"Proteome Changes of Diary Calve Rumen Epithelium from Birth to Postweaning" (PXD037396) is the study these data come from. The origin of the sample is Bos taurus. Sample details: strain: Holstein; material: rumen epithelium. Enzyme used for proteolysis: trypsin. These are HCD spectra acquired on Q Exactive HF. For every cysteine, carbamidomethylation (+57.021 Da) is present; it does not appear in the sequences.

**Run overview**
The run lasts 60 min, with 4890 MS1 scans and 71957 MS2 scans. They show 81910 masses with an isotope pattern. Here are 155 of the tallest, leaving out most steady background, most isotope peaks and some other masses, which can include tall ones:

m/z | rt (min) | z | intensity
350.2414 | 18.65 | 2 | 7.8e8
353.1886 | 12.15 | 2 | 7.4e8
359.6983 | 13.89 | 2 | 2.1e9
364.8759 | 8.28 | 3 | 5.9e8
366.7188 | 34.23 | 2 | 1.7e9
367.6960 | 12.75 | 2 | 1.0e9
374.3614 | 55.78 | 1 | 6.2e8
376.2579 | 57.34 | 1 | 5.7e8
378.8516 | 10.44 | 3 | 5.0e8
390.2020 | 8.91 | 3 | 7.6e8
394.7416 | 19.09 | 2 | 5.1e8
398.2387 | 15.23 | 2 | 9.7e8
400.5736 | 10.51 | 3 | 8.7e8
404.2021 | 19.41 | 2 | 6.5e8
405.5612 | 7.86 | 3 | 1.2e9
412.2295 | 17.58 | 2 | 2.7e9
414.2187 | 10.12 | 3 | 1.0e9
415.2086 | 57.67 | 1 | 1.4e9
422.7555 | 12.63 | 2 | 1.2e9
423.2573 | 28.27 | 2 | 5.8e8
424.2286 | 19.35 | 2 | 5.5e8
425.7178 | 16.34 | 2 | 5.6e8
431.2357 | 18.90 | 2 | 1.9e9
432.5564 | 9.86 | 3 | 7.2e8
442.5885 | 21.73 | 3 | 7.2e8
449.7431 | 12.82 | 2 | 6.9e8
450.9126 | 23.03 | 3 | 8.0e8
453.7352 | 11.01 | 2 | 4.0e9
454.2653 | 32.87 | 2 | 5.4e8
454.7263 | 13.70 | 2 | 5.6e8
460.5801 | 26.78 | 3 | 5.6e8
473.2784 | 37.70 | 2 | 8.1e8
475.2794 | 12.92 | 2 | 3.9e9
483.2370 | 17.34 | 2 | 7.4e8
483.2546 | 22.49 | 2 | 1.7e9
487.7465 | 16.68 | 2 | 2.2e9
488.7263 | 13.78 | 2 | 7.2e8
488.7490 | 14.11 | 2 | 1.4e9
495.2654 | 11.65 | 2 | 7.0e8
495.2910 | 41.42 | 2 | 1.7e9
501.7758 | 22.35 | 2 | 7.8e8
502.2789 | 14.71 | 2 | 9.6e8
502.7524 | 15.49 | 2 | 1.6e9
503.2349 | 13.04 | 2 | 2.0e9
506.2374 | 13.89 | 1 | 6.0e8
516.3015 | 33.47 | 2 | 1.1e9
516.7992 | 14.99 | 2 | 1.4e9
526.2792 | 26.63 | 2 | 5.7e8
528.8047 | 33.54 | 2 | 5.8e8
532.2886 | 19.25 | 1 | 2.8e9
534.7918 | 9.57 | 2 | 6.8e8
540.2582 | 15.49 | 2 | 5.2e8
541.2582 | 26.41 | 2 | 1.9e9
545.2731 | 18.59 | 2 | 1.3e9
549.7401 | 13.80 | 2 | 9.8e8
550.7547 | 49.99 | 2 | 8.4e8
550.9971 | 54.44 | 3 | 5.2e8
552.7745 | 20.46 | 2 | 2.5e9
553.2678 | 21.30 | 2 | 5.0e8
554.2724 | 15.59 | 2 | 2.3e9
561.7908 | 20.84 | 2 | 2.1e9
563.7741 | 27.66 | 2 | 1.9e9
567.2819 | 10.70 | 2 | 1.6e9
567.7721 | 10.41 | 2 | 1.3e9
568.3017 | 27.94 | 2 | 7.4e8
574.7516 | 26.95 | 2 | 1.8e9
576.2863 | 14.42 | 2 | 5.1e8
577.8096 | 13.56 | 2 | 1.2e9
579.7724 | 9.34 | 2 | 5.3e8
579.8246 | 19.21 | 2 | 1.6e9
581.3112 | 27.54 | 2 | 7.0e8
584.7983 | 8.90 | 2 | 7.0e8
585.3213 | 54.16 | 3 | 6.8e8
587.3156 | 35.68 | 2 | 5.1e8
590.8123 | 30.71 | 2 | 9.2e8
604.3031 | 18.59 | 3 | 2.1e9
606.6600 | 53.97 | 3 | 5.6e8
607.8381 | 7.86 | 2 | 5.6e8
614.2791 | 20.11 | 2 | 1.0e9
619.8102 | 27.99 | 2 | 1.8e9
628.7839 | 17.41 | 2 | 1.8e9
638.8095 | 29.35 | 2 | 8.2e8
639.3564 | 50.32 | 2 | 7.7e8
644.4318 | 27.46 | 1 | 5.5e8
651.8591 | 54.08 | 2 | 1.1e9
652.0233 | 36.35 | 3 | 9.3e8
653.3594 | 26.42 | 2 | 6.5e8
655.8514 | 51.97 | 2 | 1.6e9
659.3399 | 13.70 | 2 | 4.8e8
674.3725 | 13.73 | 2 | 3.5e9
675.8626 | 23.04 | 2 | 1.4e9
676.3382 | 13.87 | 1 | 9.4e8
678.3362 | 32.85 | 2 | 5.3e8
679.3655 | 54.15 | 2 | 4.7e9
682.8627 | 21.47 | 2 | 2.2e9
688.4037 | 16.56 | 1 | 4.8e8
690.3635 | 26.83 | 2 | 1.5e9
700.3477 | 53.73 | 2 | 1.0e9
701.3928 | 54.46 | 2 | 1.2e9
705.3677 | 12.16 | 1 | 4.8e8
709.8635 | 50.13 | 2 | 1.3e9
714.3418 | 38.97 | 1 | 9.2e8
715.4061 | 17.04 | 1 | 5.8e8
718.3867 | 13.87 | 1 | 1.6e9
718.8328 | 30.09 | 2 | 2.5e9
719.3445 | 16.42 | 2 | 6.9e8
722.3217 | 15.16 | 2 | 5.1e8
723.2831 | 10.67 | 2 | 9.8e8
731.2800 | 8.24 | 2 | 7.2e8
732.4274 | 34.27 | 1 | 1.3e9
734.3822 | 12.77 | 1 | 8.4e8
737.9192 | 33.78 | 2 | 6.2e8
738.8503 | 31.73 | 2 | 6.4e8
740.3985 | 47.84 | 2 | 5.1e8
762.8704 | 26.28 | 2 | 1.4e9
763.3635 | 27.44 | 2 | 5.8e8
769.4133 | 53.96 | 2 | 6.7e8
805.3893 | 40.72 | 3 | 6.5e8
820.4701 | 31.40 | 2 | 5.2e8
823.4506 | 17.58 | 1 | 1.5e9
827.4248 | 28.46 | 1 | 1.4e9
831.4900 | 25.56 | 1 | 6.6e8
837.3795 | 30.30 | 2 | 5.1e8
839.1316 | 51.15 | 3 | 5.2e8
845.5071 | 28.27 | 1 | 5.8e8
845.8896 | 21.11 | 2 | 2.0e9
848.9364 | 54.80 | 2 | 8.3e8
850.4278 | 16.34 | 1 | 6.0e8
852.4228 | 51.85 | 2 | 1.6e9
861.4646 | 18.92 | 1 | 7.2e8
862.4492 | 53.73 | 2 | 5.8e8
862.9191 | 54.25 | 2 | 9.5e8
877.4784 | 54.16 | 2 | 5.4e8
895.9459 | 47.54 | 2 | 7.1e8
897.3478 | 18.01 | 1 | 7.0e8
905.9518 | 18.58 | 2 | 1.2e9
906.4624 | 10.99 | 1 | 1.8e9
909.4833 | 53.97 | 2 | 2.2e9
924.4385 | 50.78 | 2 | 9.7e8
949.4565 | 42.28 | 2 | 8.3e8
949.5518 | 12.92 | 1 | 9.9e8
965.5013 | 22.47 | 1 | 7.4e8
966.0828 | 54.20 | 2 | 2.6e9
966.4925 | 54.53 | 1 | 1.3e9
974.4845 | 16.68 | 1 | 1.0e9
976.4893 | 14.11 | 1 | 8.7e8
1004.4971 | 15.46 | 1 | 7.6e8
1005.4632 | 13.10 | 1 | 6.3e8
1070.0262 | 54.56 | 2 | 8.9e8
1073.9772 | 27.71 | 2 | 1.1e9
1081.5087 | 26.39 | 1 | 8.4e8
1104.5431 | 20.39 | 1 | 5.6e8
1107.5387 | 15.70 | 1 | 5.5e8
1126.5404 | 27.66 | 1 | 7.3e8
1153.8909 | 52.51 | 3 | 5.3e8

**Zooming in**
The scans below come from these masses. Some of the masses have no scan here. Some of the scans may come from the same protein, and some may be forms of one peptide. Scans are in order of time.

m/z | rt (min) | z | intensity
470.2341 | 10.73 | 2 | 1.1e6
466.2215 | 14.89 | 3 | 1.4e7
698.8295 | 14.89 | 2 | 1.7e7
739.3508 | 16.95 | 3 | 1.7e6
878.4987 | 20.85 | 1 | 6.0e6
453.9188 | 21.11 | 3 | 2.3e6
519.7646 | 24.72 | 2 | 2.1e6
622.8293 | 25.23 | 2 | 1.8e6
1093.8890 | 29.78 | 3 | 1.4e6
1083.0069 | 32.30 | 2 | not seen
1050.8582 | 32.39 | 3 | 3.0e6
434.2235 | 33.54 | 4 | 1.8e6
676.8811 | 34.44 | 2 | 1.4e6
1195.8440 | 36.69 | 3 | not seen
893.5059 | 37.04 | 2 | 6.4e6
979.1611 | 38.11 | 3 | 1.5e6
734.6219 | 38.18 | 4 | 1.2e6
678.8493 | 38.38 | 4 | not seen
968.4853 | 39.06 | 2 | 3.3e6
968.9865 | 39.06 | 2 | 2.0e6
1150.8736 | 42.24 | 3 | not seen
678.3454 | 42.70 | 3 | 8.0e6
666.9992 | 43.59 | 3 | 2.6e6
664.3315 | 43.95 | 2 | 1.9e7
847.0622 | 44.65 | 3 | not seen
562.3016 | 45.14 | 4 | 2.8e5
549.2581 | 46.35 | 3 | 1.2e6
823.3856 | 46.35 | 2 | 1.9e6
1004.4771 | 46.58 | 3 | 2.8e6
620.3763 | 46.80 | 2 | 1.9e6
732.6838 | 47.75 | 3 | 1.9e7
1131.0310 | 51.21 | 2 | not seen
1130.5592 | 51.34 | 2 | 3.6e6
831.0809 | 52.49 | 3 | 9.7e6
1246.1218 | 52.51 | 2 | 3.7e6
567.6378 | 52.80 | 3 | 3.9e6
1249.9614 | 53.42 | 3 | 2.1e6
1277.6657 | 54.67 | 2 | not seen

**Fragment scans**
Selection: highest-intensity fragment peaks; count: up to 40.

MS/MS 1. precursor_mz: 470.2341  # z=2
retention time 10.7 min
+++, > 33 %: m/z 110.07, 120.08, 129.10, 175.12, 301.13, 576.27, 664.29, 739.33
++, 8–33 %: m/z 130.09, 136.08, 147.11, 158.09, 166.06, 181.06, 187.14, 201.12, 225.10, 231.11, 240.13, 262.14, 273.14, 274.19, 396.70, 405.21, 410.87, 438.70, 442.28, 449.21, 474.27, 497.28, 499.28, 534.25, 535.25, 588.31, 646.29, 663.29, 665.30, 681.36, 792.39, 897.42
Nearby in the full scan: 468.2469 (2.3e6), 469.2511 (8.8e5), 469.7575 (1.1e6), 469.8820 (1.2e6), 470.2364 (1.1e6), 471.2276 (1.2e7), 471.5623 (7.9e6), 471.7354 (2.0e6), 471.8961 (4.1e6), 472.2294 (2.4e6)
Best match: FKECLDK, probability 99%
Protein: N-alpha-acetyltransferase 15, NatA auxiliary subunit (NAA15, A0AAA9RY84)
Fragment ions: F immonium (120.08) | y1-H2O+ (129.10) | y1-NH3+ (130.09) | y1+ (147.11) | y2+ (262.14) | y6++ (396.70) | b3+ (405.21) | y4+ (535.25) | y5-H2O+ (646.29) | y5+ (664.29) | y6+ (792.39)

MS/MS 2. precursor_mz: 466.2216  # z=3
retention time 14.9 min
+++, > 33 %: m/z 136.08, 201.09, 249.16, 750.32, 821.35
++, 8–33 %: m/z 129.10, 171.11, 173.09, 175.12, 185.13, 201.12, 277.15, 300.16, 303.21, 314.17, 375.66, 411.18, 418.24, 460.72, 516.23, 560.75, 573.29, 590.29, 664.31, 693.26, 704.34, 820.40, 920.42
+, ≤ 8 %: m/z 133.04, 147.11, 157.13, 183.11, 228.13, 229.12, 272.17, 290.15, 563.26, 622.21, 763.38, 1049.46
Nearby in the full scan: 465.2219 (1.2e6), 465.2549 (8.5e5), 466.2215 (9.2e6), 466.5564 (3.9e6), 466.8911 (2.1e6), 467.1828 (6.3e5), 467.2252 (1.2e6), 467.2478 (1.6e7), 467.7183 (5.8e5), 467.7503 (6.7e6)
Best match: YLAEVACGDDRK, probability 99%
Protein: 14-3-3 protein theta (YWHAQ, Q3SZI4)
Fragment ions: y1-H2O+ (129.10) | C(cam) immonium (133.04) | Y immonium (136.08) | y1+ (147.11) | LA-CO internal (157.13) | VA internal (171.11) | AE-CO internal (173.09) | LA internal (185.13) | AE internal (201.09) | EV-CO internal (201.12) | EV internal (229.12) | a2+ (249.16) | b2+ (277.15) | AEV internal (300.16) | y2+ (303.21) | LAE internal (314.17) | y6++ (375.66) | y7++ (411.18) | y3+ (418.24) | y8++ (460.72) | y9-H2O++ (516.23) | y10++ (560.75) | y5+ (590.29) | y6+ (750.32) | y7+ (821.35) | y8+ (920.42) | y9+ (1049.46)

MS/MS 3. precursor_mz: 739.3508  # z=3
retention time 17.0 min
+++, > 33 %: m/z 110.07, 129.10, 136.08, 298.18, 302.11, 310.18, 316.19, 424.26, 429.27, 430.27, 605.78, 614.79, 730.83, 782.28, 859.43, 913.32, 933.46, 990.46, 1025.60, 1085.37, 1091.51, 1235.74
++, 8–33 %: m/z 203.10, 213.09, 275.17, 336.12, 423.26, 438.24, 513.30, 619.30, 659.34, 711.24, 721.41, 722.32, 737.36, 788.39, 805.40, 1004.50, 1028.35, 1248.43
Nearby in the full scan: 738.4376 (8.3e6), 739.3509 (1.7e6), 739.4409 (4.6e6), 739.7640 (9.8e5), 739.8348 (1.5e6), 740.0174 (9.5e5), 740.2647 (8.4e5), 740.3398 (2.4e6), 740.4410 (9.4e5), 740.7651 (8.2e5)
Best match: GAATGQQEPDKEAGASVDEVTR, probability 60%
Protein: Methionine aminopeptidase 2 (METAP2, Q3ZC89), if the peptide is right
Fragment ions: y5+ (619.30) | y14++ (737.36) | y7+ (805.40) | y9+ (933.46) | y10+ (1004.50)

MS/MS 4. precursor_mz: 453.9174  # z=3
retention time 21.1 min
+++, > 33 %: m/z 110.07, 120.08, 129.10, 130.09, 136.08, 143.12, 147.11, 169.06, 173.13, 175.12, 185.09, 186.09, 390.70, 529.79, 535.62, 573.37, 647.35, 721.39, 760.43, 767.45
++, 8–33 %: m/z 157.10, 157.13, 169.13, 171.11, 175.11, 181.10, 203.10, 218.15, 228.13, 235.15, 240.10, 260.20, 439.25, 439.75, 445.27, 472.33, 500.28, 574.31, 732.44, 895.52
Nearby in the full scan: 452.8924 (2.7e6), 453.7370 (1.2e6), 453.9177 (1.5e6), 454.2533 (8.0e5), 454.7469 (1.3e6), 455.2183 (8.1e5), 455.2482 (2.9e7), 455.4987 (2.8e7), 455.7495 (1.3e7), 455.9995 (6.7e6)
Best match: TTVYQGHTALLR, probability 99%
Protein: Inactive tyrosine-protein kinase 7 (PTK7, A0AAA9SE56)
Fragment ions: H immonium (110.07) | Y immonium (136.08) | a2+ (175.11) | y1+ (175.12) | b2-H2O+ (185.09) | b2+ (203.10) | y8-H2O++ (439.25) | y8-NH3++ (439.75) | y4+ (472.33) | y9++ (529.79) | y5+ (573.37) | y7+ (767.45) | y8+ (895.52)

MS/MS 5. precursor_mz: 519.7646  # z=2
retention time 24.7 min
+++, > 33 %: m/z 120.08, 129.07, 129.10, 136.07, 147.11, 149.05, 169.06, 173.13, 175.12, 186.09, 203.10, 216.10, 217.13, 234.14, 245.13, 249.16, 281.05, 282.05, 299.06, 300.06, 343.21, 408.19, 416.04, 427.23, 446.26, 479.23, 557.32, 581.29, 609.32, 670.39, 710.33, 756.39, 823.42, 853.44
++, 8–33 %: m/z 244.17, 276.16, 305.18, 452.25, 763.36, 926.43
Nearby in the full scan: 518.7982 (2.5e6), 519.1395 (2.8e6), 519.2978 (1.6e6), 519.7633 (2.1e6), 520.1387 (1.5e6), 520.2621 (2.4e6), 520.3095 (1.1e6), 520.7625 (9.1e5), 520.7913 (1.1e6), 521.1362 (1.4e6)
Best match: TNLEEFASK, probability 90%
Protein: Vacuolar-sorting protein SNF8 (SNF8, Q08DR7)
Fragment ions: F immonium (120.08) | y1-H2O+ (129.10) | y1+ (147.11) | b2+ (216.10) | y2+ (234.14) | y3+ (305.18) | y4+ (452.25) | y5+ (581.29) | y6+ (710.33) | y7+ (823.42)
Probably mixed in: GQPFYAVEK/2 at m/z 519.77, with b2+ (186.09) | y2+ (276.16) | y4+ (446.26) | y5+ (609.32) | y6+ (756.39) | y7+ (853.44)

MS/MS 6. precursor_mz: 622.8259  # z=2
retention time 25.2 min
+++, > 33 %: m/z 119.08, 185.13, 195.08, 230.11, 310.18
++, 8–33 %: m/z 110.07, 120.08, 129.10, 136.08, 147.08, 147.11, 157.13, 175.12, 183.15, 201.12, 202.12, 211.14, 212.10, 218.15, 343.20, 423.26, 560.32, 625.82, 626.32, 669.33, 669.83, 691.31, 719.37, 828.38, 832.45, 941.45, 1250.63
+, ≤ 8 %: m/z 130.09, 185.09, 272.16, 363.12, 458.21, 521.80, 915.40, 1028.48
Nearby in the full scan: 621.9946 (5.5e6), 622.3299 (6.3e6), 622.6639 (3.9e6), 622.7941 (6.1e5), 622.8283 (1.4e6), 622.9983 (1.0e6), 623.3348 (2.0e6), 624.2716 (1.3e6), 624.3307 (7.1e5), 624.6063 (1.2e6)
Best match: SDPLIQTDTVR, probability 90%
Protein: small monomeric GTPase (RAB9A, Q08DW1)
Fragment ions: y1+ (175.12) | y9++ (521.80) | y6+ (719.37) | y7+ (832.45)

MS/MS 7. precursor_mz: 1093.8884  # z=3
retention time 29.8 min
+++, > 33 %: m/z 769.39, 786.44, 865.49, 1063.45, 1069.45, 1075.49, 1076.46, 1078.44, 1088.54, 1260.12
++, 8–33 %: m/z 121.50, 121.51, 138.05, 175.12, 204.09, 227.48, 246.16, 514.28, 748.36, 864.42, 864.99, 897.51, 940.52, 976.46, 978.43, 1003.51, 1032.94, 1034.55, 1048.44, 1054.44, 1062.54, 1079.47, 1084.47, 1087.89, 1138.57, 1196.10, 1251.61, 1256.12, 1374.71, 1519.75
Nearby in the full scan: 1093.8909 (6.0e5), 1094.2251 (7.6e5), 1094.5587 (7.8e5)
Best match: KIYQNIQDGSLDLNAAESGVQHKPSAPQGGR at M+1, probability 55%
Protein: Ras-related protein Rab-14 (RAB14, Q3ZBG1), if the peptide is right
Fragment ions: y1+ (175.12) | y5+ (514.28) | y8+ (769.39) | b8+ (1003.51) | y10+ (1034.55) | precursor-NH3+++ (1087.89) | y23++ (1138.57) | y24++ (1196.10) | y25-NH3++ (1251.61) | y25++ (1260.12) | b26-NH3++ (1374.71)

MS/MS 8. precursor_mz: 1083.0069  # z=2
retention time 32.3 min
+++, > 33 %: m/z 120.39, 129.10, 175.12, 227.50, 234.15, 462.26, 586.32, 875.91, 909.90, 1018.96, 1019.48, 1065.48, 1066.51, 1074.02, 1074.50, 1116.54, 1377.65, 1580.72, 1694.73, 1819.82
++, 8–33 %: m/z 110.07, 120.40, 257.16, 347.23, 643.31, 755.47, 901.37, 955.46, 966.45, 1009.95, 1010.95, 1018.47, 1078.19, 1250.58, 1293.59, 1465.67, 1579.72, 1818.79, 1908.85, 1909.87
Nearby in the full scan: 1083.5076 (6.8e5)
Best match: KQTIDNSQGAYQEAFDISK, carrying a sodium ion in place of a proton (+21.982 Da) at an undetermined site, probability 90%
Protein: 14-3-3 protein theta (YWHAQ, Q3SZI4)
Fragment ions: y1-H2O+ (129.10) | y2+ (234.15) | b2+ (257.16) | y3+ (347.23) | y4+ (462.26) | b5+ (586.32) | b16-NH3++ (901.37) | b16++ (909.90) | b9-NH3+ (955.46) | b17++ (966.45) | b18++ (1009.95) | y18++ (1018.96) | precursor-H2O++ (1074.02) | precursor-NH3++ (1074.50) | y11+ (1250.58) | y13+ (1465.67) | y14+ (1579.72) | y14+ 13C (1580.72) | y15+ (1694.73) | b16+ (1818.79) | y17+ (1908.85)

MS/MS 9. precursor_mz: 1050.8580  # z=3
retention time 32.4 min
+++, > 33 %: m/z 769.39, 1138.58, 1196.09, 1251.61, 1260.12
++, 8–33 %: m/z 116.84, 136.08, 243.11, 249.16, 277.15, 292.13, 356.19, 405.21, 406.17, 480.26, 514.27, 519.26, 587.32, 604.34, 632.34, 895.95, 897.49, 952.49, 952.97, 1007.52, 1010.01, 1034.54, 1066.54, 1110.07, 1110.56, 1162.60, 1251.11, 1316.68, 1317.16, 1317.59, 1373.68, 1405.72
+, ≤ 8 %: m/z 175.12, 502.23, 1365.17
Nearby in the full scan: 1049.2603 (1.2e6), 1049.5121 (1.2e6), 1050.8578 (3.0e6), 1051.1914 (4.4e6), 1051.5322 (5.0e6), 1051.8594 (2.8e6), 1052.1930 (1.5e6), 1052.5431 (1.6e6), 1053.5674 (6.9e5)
Best match: IYQNIQDGSLDLNAAESGVQHKPSAPQGGR, probability 99%
Protein: Ras-related protein Rab-14 (RAB14, Q3ZBG1)
Fragment ions: Y immonium (136.08) | y1+ (175.12) | QN internal (243.11) | a2+ (249.16) | b2+ (277.15) | YQ internal (292.13) | QNI internal (356.19) | b3+ (405.21) | b4-NH3+ (502.23) | y5+ (514.27) | b4+ (519.26) | a5+ (604.34) | b5+ (632.34) | y8+ (769.39) | y18++ (895.95) | y9+ (897.49) | y19++ (952.49) | y20++ (1010.01) | y21++ (1066.54) | y22++ (1110.07) | y23++ (1138.58) | y11+ (1162.60) | y24++ (1196.09) | y25-H2O++ (1251.11) | y25-NH3++ (1251.61) | y25++ (1260.12) | y27-NH3++ (1365.17) | y27++ (1373.68) | y14+ (1405.72)

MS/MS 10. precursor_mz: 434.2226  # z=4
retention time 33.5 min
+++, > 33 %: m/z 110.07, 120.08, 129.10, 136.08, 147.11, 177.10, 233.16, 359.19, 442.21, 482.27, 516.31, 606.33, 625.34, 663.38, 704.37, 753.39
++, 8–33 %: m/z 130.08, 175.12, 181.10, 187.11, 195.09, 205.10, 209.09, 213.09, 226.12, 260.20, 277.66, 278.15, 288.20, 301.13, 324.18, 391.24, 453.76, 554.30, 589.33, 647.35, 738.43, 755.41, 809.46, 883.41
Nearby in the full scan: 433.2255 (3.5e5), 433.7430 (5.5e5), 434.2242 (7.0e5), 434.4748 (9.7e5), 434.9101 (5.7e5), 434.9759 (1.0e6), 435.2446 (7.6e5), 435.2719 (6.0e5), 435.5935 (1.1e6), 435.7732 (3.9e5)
Best match: IDVYHYEVDIKPDK, probability 60%
Protein: Protein argonaute-1 (AGO1, A0AAA9T6L5), if the peptide is right
Fragment ions: H immonium (110.07) | y1-H2O+ (129.10) | y1-NH3+ (130.08) | Y immonium (136.08) | y1+ (147.11) | y3+ (359.19) | y12++ (753.39)
Probably mixed in: EPLGPALAHELR/3 at m/z 434.91, with y1+ (175.12) | y2+ (288.20) | y4+ (554.30) | y5+ (625.34) | y6+ (738.43) | y7+ (809.46)

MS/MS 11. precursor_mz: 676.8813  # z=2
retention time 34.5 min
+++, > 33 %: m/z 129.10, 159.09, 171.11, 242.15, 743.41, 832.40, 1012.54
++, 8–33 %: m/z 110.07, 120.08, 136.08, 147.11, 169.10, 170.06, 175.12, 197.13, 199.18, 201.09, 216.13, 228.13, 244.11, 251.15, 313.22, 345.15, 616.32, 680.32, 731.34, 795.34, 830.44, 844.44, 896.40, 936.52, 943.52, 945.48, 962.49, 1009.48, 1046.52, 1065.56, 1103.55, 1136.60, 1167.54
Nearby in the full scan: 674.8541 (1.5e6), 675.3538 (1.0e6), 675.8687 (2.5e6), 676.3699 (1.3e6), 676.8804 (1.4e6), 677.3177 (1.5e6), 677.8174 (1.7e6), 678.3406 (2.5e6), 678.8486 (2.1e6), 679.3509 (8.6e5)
Best match: LGAVPATPGPTPFK, probability 90%
Protein: Zinc finger protein 512 (ZNF512, A4FV61)
Fragment ions: F immonium (120.08) | y1-H2O+ (129.10) | y1+ (147.11) | b2+ (171.11) | GAV internal (228.13) | b3+ (242.15) | y7+ (743.41) | y10+ (1012.54)

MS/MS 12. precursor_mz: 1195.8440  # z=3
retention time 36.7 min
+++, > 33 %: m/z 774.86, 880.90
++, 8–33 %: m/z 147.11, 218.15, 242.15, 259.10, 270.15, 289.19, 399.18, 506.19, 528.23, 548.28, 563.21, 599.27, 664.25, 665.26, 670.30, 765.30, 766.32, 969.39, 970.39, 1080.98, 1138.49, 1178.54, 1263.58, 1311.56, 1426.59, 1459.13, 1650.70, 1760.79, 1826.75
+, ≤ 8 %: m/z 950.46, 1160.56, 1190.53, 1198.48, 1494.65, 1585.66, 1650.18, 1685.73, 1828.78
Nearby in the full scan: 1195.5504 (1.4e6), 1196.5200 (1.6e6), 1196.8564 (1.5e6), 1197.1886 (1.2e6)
Best match: (ac)-AGVEEAASCGSHLNGDLDPDEREEGAASTAEEAAK, probability 90%
Protein: Methionine aminopeptidase 2 (METAP2, Q3ZC89)
Fragment ions: y1+ (147.11) | y2+ (218.15) | a3+ (242.15) | b3+ (270.15) | y3+ (289.19) | b4+ (399.18) | b5+ (528.23) | b6+ (599.27) | b7+ (670.30) | y15++ (774.86) | y17++ (880.90) | y21++ (1080.98) | b12+ (1198.48) | y13+ (1263.58) | b13+ (1311.56) | y31-NH3++ (1585.66) | y32-NH3++ (1650.18) | y17+ (1760.79)

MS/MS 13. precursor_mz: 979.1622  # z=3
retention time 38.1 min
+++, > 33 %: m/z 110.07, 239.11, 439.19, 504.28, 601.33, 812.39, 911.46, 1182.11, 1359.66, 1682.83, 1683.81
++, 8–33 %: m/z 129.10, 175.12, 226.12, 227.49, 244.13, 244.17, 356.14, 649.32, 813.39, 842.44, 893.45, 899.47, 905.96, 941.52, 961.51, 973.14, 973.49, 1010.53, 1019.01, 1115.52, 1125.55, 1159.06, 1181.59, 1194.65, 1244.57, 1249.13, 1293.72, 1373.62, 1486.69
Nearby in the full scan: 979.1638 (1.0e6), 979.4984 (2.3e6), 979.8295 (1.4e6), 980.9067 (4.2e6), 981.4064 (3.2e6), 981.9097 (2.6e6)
Best match: HTEAPLYVVDKPVLEESEGPGSPPPYK, probability 99%
Protein: Inactive tyrosine-protein kinase 7 (PTK7, A0AAA9SE56)
Fragment ions: H immonium (110.07) | y1-H2O+ (129.10) | b2+ (239.11) | y4-NH3++ (244.13) | b4+ (439.19) | y4+ (504.28) | y5+ (601.33) | b6+ (649.32) | b7+ (812.39) | y8+ (842.44) | b8-H2O+ (893.45) | y9+ (899.47) | y17++ (905.96) | b8+ (911.46) | precursor-H2O+++ (973.14) | precursor-NH3+++ (973.49) | b9+ (1010.53) | b18++ (1019.01) | y11+ (1115.52) | b10+ (1125.55) | b22-H2O++ (1159.06) | y12+ (1244.57) | y23++ (1249.13) | y13+ (1373.62) | y14+ (1486.69) | y16+ (1682.83)

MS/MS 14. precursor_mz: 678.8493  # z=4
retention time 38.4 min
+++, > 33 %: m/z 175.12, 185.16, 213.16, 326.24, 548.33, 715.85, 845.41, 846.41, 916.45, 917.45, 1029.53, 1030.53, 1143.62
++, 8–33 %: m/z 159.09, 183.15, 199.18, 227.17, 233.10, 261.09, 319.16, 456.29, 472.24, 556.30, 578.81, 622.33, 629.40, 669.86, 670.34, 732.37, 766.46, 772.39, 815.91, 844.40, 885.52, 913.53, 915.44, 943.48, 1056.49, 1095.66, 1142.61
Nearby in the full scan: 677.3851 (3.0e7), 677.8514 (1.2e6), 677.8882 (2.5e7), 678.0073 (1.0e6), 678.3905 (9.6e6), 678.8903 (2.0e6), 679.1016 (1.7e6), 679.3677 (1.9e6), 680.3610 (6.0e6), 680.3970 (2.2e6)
Best match: VLRPPGGGSNFSLGFDEPTEQPVRR, probability 90%
Protein: Jupiter microtubule associated homolog 1 (JPT1, Q3T0T5)
Fragment ions: y1+ (175.12) | a2+ (185.16) | b2+ (213.16) | y9++ (556.30) | y12++ (715.85) | y13++ (772.39) | y14++ (815.91)

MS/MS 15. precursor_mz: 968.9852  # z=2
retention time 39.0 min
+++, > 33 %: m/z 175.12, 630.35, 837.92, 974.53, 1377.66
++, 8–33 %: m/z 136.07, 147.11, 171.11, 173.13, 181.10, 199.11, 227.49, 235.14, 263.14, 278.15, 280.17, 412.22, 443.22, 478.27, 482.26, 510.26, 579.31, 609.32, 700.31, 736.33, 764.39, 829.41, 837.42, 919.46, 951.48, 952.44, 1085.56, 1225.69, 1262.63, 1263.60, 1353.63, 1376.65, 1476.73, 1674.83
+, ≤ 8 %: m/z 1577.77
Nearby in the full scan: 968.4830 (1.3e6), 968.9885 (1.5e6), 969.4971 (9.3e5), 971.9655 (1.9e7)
Best match: VYPTVN(deam)CQPLGQTSLMK, probability 90% / VYPTVNCQ(deam)PLGQTSLMK, probability 10%
Protein: Kininogen-1 (KNG1, P01044) (or a close relative)
Fragment ions (first sequence): Y immonium (136.07) | y1+ (147.11) | LG internal (171.11) | PT-H2O internal (181.10) | PT internal (199.11) | a2+ (235.14) | b2+ (263.14) | y2+ (278.15) | b4-H2O+ (443.22) | y4+ (478.27) | y5+ (579.31) | y7+ (764.39) | y15-NH3++ (829.41) | y15++ (837.92) | y16++ (919.46) | y9+ (974.53) | y10-NH3+ (1085.56) | y11+ (1262.63) | y12+ (1377.66) | y13+ (1476.73) | y14+ (1577.77) | y15+ (1674.83)

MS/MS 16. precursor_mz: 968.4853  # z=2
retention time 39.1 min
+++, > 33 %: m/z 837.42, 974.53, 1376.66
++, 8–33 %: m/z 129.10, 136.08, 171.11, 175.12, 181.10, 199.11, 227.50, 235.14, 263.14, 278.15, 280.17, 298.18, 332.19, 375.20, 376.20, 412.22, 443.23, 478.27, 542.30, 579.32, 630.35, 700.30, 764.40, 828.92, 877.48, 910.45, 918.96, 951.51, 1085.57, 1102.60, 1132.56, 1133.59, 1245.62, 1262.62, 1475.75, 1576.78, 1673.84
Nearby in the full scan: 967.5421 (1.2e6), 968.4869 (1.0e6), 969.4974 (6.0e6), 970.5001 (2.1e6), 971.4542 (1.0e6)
Against scan 15, this peptide measures about 1.00 Da lighter. Shared peaks include scan 15's b2+, y2+, y4+, y5+, y7+, y9+ and y11+. Shifted by that mass, divided by the ion's charge: that scan's y12+ to 1376.66, y13+ to 1475.75, y14+ to 1576.78, y15+ to 1673.84, y15++ to 837.42.
Best match: VYPTVNCQPLGQTSLMK, probability 99%
Protein: Kininogen-1 (KNG1, P01044) (or a close relative)
Fragment ions: y1-H2O+ (129.10) | Y immonium (136.08) | LG internal (171.11) | PT-H2O internal (181.10) | PT internal (199.11) | a2+ (235.14) | b2+ (263.14) | y2+ (278.15) | PTV-H2O internal (280.17) | PTV internal (298.18) | a3+ (332.19) | PTVN internal (412.22) | b4-H2O+ (443.23) | y4+ (478.27) | b5-H2O+ (542.30) | y5+ (579.32) | y7+ (764.40) | y15-NH3++ (828.92) | y15++ (837.42) | y8+ (877.48) | y16-NH3++ (910.45) | y16++ (918.96) | y9+ (974.53) | y10-NH3+ (1085.57) | y10+ (1102.60) | y11-NH3+ (1245.62) | y11+ (1262.62) | y12+ (1376.66) | y13+ (1475.75) | y14+ (1576.78) | y15+ (1673.84)

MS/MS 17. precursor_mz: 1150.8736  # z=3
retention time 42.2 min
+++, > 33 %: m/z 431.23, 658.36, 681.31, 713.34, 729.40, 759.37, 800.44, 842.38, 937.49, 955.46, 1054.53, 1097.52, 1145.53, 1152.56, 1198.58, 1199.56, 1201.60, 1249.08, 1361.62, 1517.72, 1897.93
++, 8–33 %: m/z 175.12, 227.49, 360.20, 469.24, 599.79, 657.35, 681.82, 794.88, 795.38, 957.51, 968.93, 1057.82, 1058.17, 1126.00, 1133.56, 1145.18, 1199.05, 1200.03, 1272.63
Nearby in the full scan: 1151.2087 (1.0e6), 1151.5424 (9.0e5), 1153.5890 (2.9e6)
Best match: VYQQGHELVFASTAESDAGVYTCHAANLAGQR, probability 99%
Protein: Inactive tyrosine-protein kinase 7 (PTK7, A0AAA9SE56)
Fragment ions: y1+ (175.12) | y3+ (360.20) | y4+ (431.23) | y9++ (469.24) | y11++ (599.79) | y6+ (658.36) | y12++ (681.31) | b6+ (713.34) | y7+ (729.40) | y14++ (759.37) | y15++ (794.88) | y15++ 13C (795.38) | y8+ (800.44) | b7+ (842.38) | y9+ (937.49) | b8+ (955.46) | b9+ (1054.53) | y10+ (1097.52) | precursor-NH3+++ (1145.18) | y11+ (1198.58) | y23++ (1199.05) | b10+ (1201.60) | b11+ (1272.63) | y12+ (1361.62) | y14+ (1517.72)

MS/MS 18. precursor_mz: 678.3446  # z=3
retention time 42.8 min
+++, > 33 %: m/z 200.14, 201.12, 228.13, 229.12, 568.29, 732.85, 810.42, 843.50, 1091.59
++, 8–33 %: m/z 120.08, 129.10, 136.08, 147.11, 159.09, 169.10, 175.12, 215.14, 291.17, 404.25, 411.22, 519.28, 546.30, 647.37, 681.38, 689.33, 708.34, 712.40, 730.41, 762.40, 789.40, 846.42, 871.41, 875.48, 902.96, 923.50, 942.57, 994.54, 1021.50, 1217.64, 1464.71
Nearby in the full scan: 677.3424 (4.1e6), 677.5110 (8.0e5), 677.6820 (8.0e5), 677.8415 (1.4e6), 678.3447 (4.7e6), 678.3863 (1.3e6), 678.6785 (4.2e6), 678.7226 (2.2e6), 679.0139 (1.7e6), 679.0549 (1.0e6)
Best match: VELNISCDNLLDKDIGSK, probability 99%
Protein: Copine-3 (CPNE3, A5PJY9)
Fragment ions: y1-H2O+ (129.10) | y1+ (147.11) | LN-CO internal (200.14) | a2+ (201.12) | LN internal (228.13) | b2+ (229.12) | y3+ (291.17) | y4+ (404.25) | y5+ (519.28) | y6+ (647.37) | y12++ (689.33) | y13++ (732.85) | y7+ (762.40) | y14++ (789.40) | y15++ (846.42) | y8+ (875.48) | y16++ (902.96) | y11+ (1217.64) | y13+ (1464.71)
Probably mixed in: KISSVQSIVPALEIANAHR/3 at m/z 678.39, with y1+ (175.12) | y5+ (568.29) | y6+ (681.38) | b7+ (730.41) | y7+ (810.42) | b8+ (843.50) | y8+ (923.50) | y9+ (994.54) | y10+ (1091.59)

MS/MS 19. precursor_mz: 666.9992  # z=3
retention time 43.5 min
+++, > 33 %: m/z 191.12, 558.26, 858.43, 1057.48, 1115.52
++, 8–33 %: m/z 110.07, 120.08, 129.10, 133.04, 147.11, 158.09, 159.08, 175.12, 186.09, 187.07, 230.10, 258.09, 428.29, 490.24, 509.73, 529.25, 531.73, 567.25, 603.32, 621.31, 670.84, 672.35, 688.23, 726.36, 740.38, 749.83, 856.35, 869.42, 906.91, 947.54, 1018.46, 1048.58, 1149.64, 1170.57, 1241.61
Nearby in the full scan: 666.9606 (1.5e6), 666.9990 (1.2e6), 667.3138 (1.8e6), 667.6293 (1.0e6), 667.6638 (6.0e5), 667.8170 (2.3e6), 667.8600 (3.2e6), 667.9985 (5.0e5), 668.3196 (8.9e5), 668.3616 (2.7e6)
Best match: VGLCTQVALGMEHLSNNR, probability 99%
Protein: Inactive tyrosine-protein kinase 7 (PTK7, A0AAA9SE56)
Fragment ions: H immonium (110.07) | a2+ (129.10) | C(cam) immonium (133.04) | y1-NH3+ (158.09) | y1+ (175.12) | y4+ (490.24) | y9++ (529.25) | y5+ (603.32) | y11++ (621.31) | y12++ (670.84) | y13-NH3++ (726.36) | y6+ (740.38) | y7+ (869.42) | y9+ (1057.48) | y10+ (1170.57) | y11+ (1241.61)
Probably mixed in: AFPCWDEPAIK/2 at m/z 667.32, with y1+ (147.11) | y4+ (428.29) | y6+ (672.35) | y7+ (858.43) | y8+ (1018.46) | y9+ (1115.52)

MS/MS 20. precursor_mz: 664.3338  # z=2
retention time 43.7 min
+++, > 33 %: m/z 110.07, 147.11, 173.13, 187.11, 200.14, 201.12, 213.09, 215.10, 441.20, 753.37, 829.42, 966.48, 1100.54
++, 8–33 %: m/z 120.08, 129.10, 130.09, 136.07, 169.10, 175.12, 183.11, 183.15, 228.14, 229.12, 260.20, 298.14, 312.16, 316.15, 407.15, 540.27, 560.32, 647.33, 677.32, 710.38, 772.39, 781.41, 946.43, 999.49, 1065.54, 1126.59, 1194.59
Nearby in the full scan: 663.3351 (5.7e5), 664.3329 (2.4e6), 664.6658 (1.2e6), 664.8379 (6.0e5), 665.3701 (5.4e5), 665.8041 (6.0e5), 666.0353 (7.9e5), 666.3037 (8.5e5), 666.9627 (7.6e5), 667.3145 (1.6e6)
Best match: NLTSMATTYLGR, probability 90%
Protein: Golgi apparatus membrane protein TVP23 homolog B (TVP23B, Q29S14)
Fragment ions: Y immonium (136.07) | y1+ (175.12) | a2+ (200.14) | b2+ (228.14) | b3-NH3+ (312.16) | y6+ (710.38) | y9+ (999.49) | y10+ (1100.54)

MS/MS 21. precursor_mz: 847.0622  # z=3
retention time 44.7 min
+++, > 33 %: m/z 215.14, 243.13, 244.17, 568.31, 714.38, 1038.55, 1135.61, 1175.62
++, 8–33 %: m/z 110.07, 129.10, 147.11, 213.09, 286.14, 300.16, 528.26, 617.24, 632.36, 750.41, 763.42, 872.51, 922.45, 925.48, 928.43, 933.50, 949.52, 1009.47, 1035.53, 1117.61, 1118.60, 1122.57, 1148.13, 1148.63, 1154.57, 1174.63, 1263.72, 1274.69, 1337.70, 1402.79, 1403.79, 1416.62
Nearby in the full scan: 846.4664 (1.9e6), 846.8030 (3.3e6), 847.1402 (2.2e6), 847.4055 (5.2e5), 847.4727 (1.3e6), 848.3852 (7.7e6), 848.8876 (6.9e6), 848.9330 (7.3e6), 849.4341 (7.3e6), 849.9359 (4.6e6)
Best match: SREEDPTLTEEEISAMYSSVHK at M+1, probability 90%
Protein: Phosphoprotein membrane anchor with glycosphingolipid microdomains 1 (PAG1, F1MQC1)
Fragment ions: H immonium (110.07) | y1-H2O+ (129.10) | y1+ (147.11) | b5+ (617.24) | y8+ (922.45) | b8+ (928.43) | y9+ (1009.47) | y10+ (1122.57) | b12+ (1416.62)

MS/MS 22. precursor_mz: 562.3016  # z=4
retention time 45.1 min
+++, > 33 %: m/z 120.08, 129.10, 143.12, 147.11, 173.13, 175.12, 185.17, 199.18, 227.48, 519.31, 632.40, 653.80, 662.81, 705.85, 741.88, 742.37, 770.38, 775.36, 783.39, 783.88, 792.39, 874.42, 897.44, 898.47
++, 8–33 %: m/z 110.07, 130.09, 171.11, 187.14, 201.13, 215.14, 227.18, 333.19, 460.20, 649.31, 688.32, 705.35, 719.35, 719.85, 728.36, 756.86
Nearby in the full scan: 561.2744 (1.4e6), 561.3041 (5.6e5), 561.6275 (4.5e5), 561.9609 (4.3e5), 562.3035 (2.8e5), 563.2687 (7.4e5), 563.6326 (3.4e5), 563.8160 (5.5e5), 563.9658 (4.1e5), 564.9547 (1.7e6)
Best match: GLLVNEEILGNQIHMHVTTK, probability 60%
Protein: Translation initiation factor eIF2B subunit epsilon (EIF2B5, E1BPB3), if the peptide is right
Fragment ions: H immonium (110.07) | y1-H2O+ (129.10) | y1-NH3+ (130.09) | a2+ (143.12) | y1+ (147.11) | b2+ (171.11)

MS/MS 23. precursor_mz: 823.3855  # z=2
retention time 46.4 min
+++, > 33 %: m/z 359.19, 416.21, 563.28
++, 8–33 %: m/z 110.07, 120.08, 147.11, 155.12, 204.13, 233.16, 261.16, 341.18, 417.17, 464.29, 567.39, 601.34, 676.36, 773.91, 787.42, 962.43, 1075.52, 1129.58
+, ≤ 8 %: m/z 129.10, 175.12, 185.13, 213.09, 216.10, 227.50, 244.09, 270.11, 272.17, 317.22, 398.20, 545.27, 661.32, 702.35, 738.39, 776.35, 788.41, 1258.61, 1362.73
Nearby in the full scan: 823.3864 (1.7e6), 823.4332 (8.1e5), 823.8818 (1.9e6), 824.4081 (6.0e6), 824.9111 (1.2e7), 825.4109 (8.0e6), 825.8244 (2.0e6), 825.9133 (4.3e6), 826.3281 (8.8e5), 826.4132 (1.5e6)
Best match: GSNEEDQVWHFLGK, probability 99%
Protein: inorganic diphosphatase (PPA2, A0A3Q1LXA8)
Fragment ions: H immonium (110.07) | F immonium (120.08) | y1-H2O+ (129.10) | y1+ (147.11) | y2+ (204.13) | y3+ (317.22) | y4+ (464.29) | y5+ (601.34) | y6+ (787.42) | y9+ (1129.58) | y10+ (1258.61)

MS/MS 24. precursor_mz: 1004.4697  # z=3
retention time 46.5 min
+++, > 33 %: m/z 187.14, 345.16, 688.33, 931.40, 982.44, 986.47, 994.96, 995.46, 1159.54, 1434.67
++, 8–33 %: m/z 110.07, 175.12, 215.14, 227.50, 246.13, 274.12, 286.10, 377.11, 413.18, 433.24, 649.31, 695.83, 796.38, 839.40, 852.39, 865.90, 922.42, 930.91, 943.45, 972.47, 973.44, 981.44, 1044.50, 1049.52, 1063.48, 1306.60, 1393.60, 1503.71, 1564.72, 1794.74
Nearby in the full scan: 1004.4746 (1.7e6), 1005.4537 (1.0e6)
Best match: SCEIN(deam)IHGQILHCDANVYVVPWEEK, probability 15% / SCEINIHGQILHCDANVYVVPWEEK at M+1, probability 10% / SCEINIHGQILHCDAN(deam)VYVVPWEEK, probability 5%
Protein: Kininogen-1 (KNG1, P01044) (or a close relative), if the peptide is right
Fragment ions (first sequence): H immonium (110.07) | b3+ (377.11) | PWE internal (413.18) | y5+ (688.33) | b17-NH3++ (973.44) | y16++ (986.47) | y8+ (1049.52) | b18++ (1063.48)

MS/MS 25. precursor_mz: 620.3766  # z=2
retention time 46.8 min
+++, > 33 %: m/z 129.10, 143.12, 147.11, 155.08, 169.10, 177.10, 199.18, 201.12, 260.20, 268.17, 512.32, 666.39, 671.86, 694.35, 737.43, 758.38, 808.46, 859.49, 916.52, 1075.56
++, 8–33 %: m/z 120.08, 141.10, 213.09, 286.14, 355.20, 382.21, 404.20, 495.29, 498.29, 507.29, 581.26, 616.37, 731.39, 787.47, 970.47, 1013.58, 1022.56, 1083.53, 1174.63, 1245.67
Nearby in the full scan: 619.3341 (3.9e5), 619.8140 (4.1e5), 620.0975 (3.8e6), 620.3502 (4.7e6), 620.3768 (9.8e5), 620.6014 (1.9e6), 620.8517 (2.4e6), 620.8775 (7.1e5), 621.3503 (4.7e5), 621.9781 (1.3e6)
Best match: LLPGTVVQVWK, probability 90%
Protein: Beta-hexosaminidase (HEXB, H7BWW2)
Fragment ions: y1-H2O+ (129.10) | y1+ (147.11) | a2+ (199.18) | y9-H2O++ (498.29) | y9++ (507.29) | y7+ (859.49) | y8+ (916.52) | y9+ (1013.58)

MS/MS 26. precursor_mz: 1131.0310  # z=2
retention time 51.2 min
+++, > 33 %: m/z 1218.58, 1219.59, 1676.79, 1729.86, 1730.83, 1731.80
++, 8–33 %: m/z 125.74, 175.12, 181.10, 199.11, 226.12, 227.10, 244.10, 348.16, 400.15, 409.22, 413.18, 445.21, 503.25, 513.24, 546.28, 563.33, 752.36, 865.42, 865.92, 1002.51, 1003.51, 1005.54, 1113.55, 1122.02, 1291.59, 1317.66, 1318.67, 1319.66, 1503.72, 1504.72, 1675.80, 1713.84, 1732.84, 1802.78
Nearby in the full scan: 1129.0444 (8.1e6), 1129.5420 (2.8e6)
Best match: ADGSSLPEWVTDNAGTLHFSR at M+1, probability 90%
Protein: Inactive tyrosine-protein kinase 7 (PTK7, A0AAA9SE56)
Fragment ions: y1+ (175.12) | b3+ (244.10) | b5-H2O+ (400.15) | y3+ (409.22) | PEW internal (413.18) | b6-H2O+ (513.24) | y4+ (546.28) | y13++ (752.36) | y15++ (865.42) | y15++ 13C (865.92) | y9+ (1002.51) | y9+ 13C (1003.51) | precursor-NH3++ (1122.02) | y11+ (1218.58) | y11+ 13C (1219.59) | y12+ (1317.66) | y12+ 13C (1318.67) | y13+ (1503.72) | y13+ 13C (1504.72) | y15+ (1729.86)

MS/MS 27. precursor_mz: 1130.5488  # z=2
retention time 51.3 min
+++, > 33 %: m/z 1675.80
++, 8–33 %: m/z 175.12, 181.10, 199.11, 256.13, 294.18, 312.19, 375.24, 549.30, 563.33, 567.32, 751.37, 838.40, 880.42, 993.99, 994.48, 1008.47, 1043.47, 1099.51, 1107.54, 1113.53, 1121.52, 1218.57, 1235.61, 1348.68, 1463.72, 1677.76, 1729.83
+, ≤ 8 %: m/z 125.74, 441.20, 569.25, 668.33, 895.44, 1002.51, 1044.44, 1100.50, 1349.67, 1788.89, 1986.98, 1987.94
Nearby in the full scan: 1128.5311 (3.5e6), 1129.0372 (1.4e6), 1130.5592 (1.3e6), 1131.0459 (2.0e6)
Best match: ADGSSLPEWVTDNAGTLHFSR, probability 60%
Protein: Inactive tyrosine-protein kinase 7 (PTK7, A0AAA9SE56), if the peptide is right
Fragment ions: y1+ (175.12) | y9+ (1002.51) | b20++ (1043.47) | y10-H2O+ (1099.51) | y10-NH3+ (1100.50) | precursor-H2O++ (1121.52) | y11+ (1218.57) | y15+ (1729.83)

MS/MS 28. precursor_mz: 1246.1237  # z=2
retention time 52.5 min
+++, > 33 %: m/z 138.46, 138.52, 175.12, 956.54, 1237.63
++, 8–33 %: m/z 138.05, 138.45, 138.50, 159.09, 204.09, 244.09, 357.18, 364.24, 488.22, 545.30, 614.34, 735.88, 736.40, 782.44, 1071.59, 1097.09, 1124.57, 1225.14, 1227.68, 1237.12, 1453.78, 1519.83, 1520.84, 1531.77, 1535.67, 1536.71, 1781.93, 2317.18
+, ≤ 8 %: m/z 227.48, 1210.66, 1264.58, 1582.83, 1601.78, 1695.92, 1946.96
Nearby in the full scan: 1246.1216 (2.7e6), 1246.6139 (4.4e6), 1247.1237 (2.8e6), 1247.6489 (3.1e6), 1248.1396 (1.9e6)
Best match: NELMYQLEQDRDLQAVLQER, probability 90%
Protein: ATP-dependent RNA helicase A (DHX9, Q28141)
Fragment ions: y1+ (175.12) | b2+ (244.09) | b3+ (357.18) | b4+ (488.22) | y4+ (545.30) | y10++ (614.34) | y12++ (735.88) | y8+ (956.54) | y9+ (1071.59) | y18++ (1124.57) | y10-NH3+ (1210.66) | y10+ (1227.68) | precursor-H2O++ (1237.12) | b10+ (1264.58) | b12+ (1535.67) | b16+ (1946.96)

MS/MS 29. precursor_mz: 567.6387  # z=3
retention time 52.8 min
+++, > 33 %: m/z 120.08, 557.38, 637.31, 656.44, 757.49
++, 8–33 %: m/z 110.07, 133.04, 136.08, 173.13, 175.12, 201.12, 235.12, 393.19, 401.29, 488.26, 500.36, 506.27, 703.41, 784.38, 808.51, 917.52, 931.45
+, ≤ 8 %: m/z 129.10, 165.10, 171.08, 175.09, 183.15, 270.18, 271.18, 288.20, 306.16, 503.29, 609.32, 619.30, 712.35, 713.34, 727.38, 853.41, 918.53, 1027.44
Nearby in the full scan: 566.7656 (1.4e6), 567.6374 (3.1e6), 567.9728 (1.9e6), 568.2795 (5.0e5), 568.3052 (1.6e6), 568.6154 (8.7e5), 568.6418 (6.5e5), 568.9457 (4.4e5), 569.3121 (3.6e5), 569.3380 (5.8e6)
Best match: PHASIMFCTVGVLLR, probability 99%
Protein: ATP-dependent RNA helicase A (DHX9, Q28141)
Fragment ions: H immonium (110.07) | F immonium (120.08) | C(cam) immonium (133.04) | SI-CO internal (173.13) | y1+ (175.12) | SI internal (201.12) | b2+ (235.12) | GVL internal (270.18) | y2-NH3+ (271.18) | y2+ (288.20) | b3+ (306.16) | b4+ (393.19) | y3+ (401.29) | b5-H2O+ (488.26) | y4+ (500.36) | b5+ (506.27) | y5+ (557.38) | a6+ (609.32) | b6-H2O+ (619.30) | b6+ (637.31) | y6+ (656.44) | y7+ (757.49) | b7+ (784.38) | y8+ (917.52) | b9-H2O+ (1027.44)

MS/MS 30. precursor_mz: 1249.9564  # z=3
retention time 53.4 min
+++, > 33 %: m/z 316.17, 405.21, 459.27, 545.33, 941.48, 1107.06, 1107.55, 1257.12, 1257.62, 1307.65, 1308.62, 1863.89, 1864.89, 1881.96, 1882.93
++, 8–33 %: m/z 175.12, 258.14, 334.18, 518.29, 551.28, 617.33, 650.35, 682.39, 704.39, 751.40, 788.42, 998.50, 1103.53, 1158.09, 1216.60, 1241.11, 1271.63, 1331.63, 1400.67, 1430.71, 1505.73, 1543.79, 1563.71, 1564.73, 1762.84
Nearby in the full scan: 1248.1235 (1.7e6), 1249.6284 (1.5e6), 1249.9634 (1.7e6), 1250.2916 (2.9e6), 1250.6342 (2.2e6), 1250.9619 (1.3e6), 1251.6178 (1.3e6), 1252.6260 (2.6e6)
Best match: FSVAIQTCLITPAEGPVVTAQYECLGCVHPISTK at M+1, probability 85%
Protein: Kininogen-1 (KNG1, P01044) (or a close relative)
Fragment ions: SVA internal (258.14) | b3-H2O+ (316.17) | b3+ (334.18) | b4+ (405.21) | b5+ (518.29) | y5+ (545.33) | y6+ (682.39) | y8+ (941.48) | y9+ (998.50) | y23++ (1257.12) | y23++ 13C (1257.62) | y11+ (1271.63) | y24++ (1307.65) | y12+ (1400.67) | y13+ (1563.71) | y15+ (1762.84) | y16+ (1863.89) | y16+ 13C (1864.89)

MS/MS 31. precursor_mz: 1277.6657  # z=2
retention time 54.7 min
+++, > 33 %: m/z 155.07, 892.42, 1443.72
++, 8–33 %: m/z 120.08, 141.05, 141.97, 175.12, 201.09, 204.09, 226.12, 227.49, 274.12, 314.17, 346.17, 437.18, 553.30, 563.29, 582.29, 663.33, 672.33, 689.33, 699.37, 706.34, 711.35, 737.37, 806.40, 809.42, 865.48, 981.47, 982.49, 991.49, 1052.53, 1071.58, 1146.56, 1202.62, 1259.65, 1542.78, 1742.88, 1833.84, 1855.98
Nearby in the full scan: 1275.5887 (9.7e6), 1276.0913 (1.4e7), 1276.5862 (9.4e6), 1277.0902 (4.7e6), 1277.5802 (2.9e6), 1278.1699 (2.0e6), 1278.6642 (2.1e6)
Best match: EALAQSVLAEVPQQVVGYFNTYK, probability 90%
Protein: Copine-3 (CPNE3, A5PJY9)
Fragment ions: F immonium (120.08) | b2+ (201.09) | PQ internal (226.12) | b3+ (314.17) | b6-H2O+ (582.29) | y5+ (672.33) | b7+ (699.37) | b9-H2O+ (865.48) | y7+ (892.42) | y8+ (991.49) | y12+ (1443.72) | y13+ (1542.78) | y15+ (1742.88) | y16+ (1855.98)

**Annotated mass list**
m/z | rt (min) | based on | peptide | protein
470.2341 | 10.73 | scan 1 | FKECLDK | NAA15
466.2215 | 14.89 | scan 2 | YLAEVACGDDRK | YWHAQ
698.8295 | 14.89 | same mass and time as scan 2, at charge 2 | YLAEVACGDDRK | YWHAQ
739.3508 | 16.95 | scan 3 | GAATGQQEPDKEAGASVDEVTR (uncertain) | METAP2, if the peptide is right
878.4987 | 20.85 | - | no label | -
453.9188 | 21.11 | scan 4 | TTVYQGHTALLR | PTK7
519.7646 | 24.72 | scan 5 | TNLEEFASK | SNF8
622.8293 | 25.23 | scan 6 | SDPLIQTDTVR | RAB9A
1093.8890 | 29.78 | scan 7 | KIYQNIQDGSLDLNAAESGVQHKPSAPQGGR at M+1 (uncertain) | RAB14, if the peptide is right
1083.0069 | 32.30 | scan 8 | KQTIDNSQGAYQEAFDISK with a sodium ion in place of a proton (+21.982 Da) (unlocalised) | YWHAQ
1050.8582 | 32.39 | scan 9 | IYQNIQDGSLDLNAAESGVQHKPSAPQGGR | RAB14
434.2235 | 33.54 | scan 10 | IDVYHYEVDIKPDK (uncertain) | AGO1, if the peptide is right
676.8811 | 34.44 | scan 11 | LGAVPATPGPTPFK | ZNF512
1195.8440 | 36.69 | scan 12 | (ac)-AGVEEAASCGSHLNGDLDPDEREEGAASTAEEAAK | METAP2
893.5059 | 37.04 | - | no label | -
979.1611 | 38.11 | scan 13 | HTEAPLYVVDKPVLEESEGPGSPPPYK | PTK7
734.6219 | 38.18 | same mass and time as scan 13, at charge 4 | HTEAPLYVVDKPVLEESEGPGSPPPYK | PTK7
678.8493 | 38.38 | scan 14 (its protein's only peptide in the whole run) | VLRPPGGGSNFSLGFDEPTEQPVRR | JPT1 (rests on one peptide)
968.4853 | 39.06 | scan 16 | VYPTVNCQPLGQTSLMK | KNG1 (or a close relative)
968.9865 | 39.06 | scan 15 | VYPTVN(deam)CQPLGQTSLMK (site uncertain) | KNG1 (or a close relative)
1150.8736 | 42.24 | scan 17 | VYQQGHELVFASTAESDAGVYTCHAANLAGQR | PTK7
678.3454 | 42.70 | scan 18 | VELNISCDNLLDKDIGSK | CPNE3
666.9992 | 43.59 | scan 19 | VGLCTQVALGMEHLSNNR | PTK7
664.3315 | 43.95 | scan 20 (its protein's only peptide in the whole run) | NLTSMATTYLGR | TVP23B (rests on one peptide)
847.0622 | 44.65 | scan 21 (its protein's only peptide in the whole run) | SREEDPTLTEEEISAMYSSVHK at M+1 | PAG1 (rests on one peptide)
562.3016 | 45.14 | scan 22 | GLLVNEEILGNQIHMHVTTK (uncertain) | EIF2B5, if the peptide is right
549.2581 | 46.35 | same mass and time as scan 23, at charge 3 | GSNEEDQVWHFLGK | PPA2
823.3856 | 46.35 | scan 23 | GSNEEDQVWHFLGK | PPA2
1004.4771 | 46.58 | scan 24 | SCEIN(deam)IHGQILHCDANVYVVPWEEK (only a guess) | KNG1 (or a close relative), if the peptide is right
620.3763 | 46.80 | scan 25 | LLPGTVVQVWK | HEXB
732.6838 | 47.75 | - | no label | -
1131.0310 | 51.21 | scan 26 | ADGSSLPEWVTDNAGTLHFSR at M+1 | PTK7
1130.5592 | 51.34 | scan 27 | ADGSSLPEWVTDNAGTLHFSR (uncertain) | PTK7, if the peptide is right
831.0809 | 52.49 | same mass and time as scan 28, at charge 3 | NELMYQLEQDRDLQAVLQER | DHX9
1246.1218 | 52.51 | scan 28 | NELMYQLEQDRDLQAVLQER | DHX9
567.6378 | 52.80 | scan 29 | PHASIMFCTVGVLLR | DHX9
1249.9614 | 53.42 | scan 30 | FSVAIQTCLITPAEGPVVTAQYECLGCVHPISTK at M+1 | KNG1 (or a close relative)
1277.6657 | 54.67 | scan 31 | EALAQSVLAEVPQQVVGYFNTYK | CPNE3

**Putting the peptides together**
- Scans 2 and 8: 2 peptides of 14-3-3 protein theta (YWHAQ, Q3SZI4). These scans cover residues 128-157 of its 245 residues.
- Scans 4, 13, 17, 19 and 26: 5 peptides of Inactive tyrosine-protein kinase 7 (PTK7, A0AAA9SE56). These scans cover residues 375-406, 545-565, 607-618, 680-706 and 914-931 of its 1076 residues. Scan 27 may belong here too.
- Scans 15, 16 and 30: 2 peptides of Kininogen-1 (KNG1, P01044). These scans cover residues 118-151 and 363-379 of its 621 residues. Each could also come from a close relative. Scan 24 may belong here too.
- Scans 18 and 31: 2 peptides of Copine-3 (CPNE3, A5PJY9). These scans cover residues 9-26 and 501-523 of its 533 residues.
- Scans 28 and 29: 2 peptides of ATP-dependent RNA helicase A (DHX9, Q28141). These scans cover residues 363-382 and 479-493 of its 1287 residues.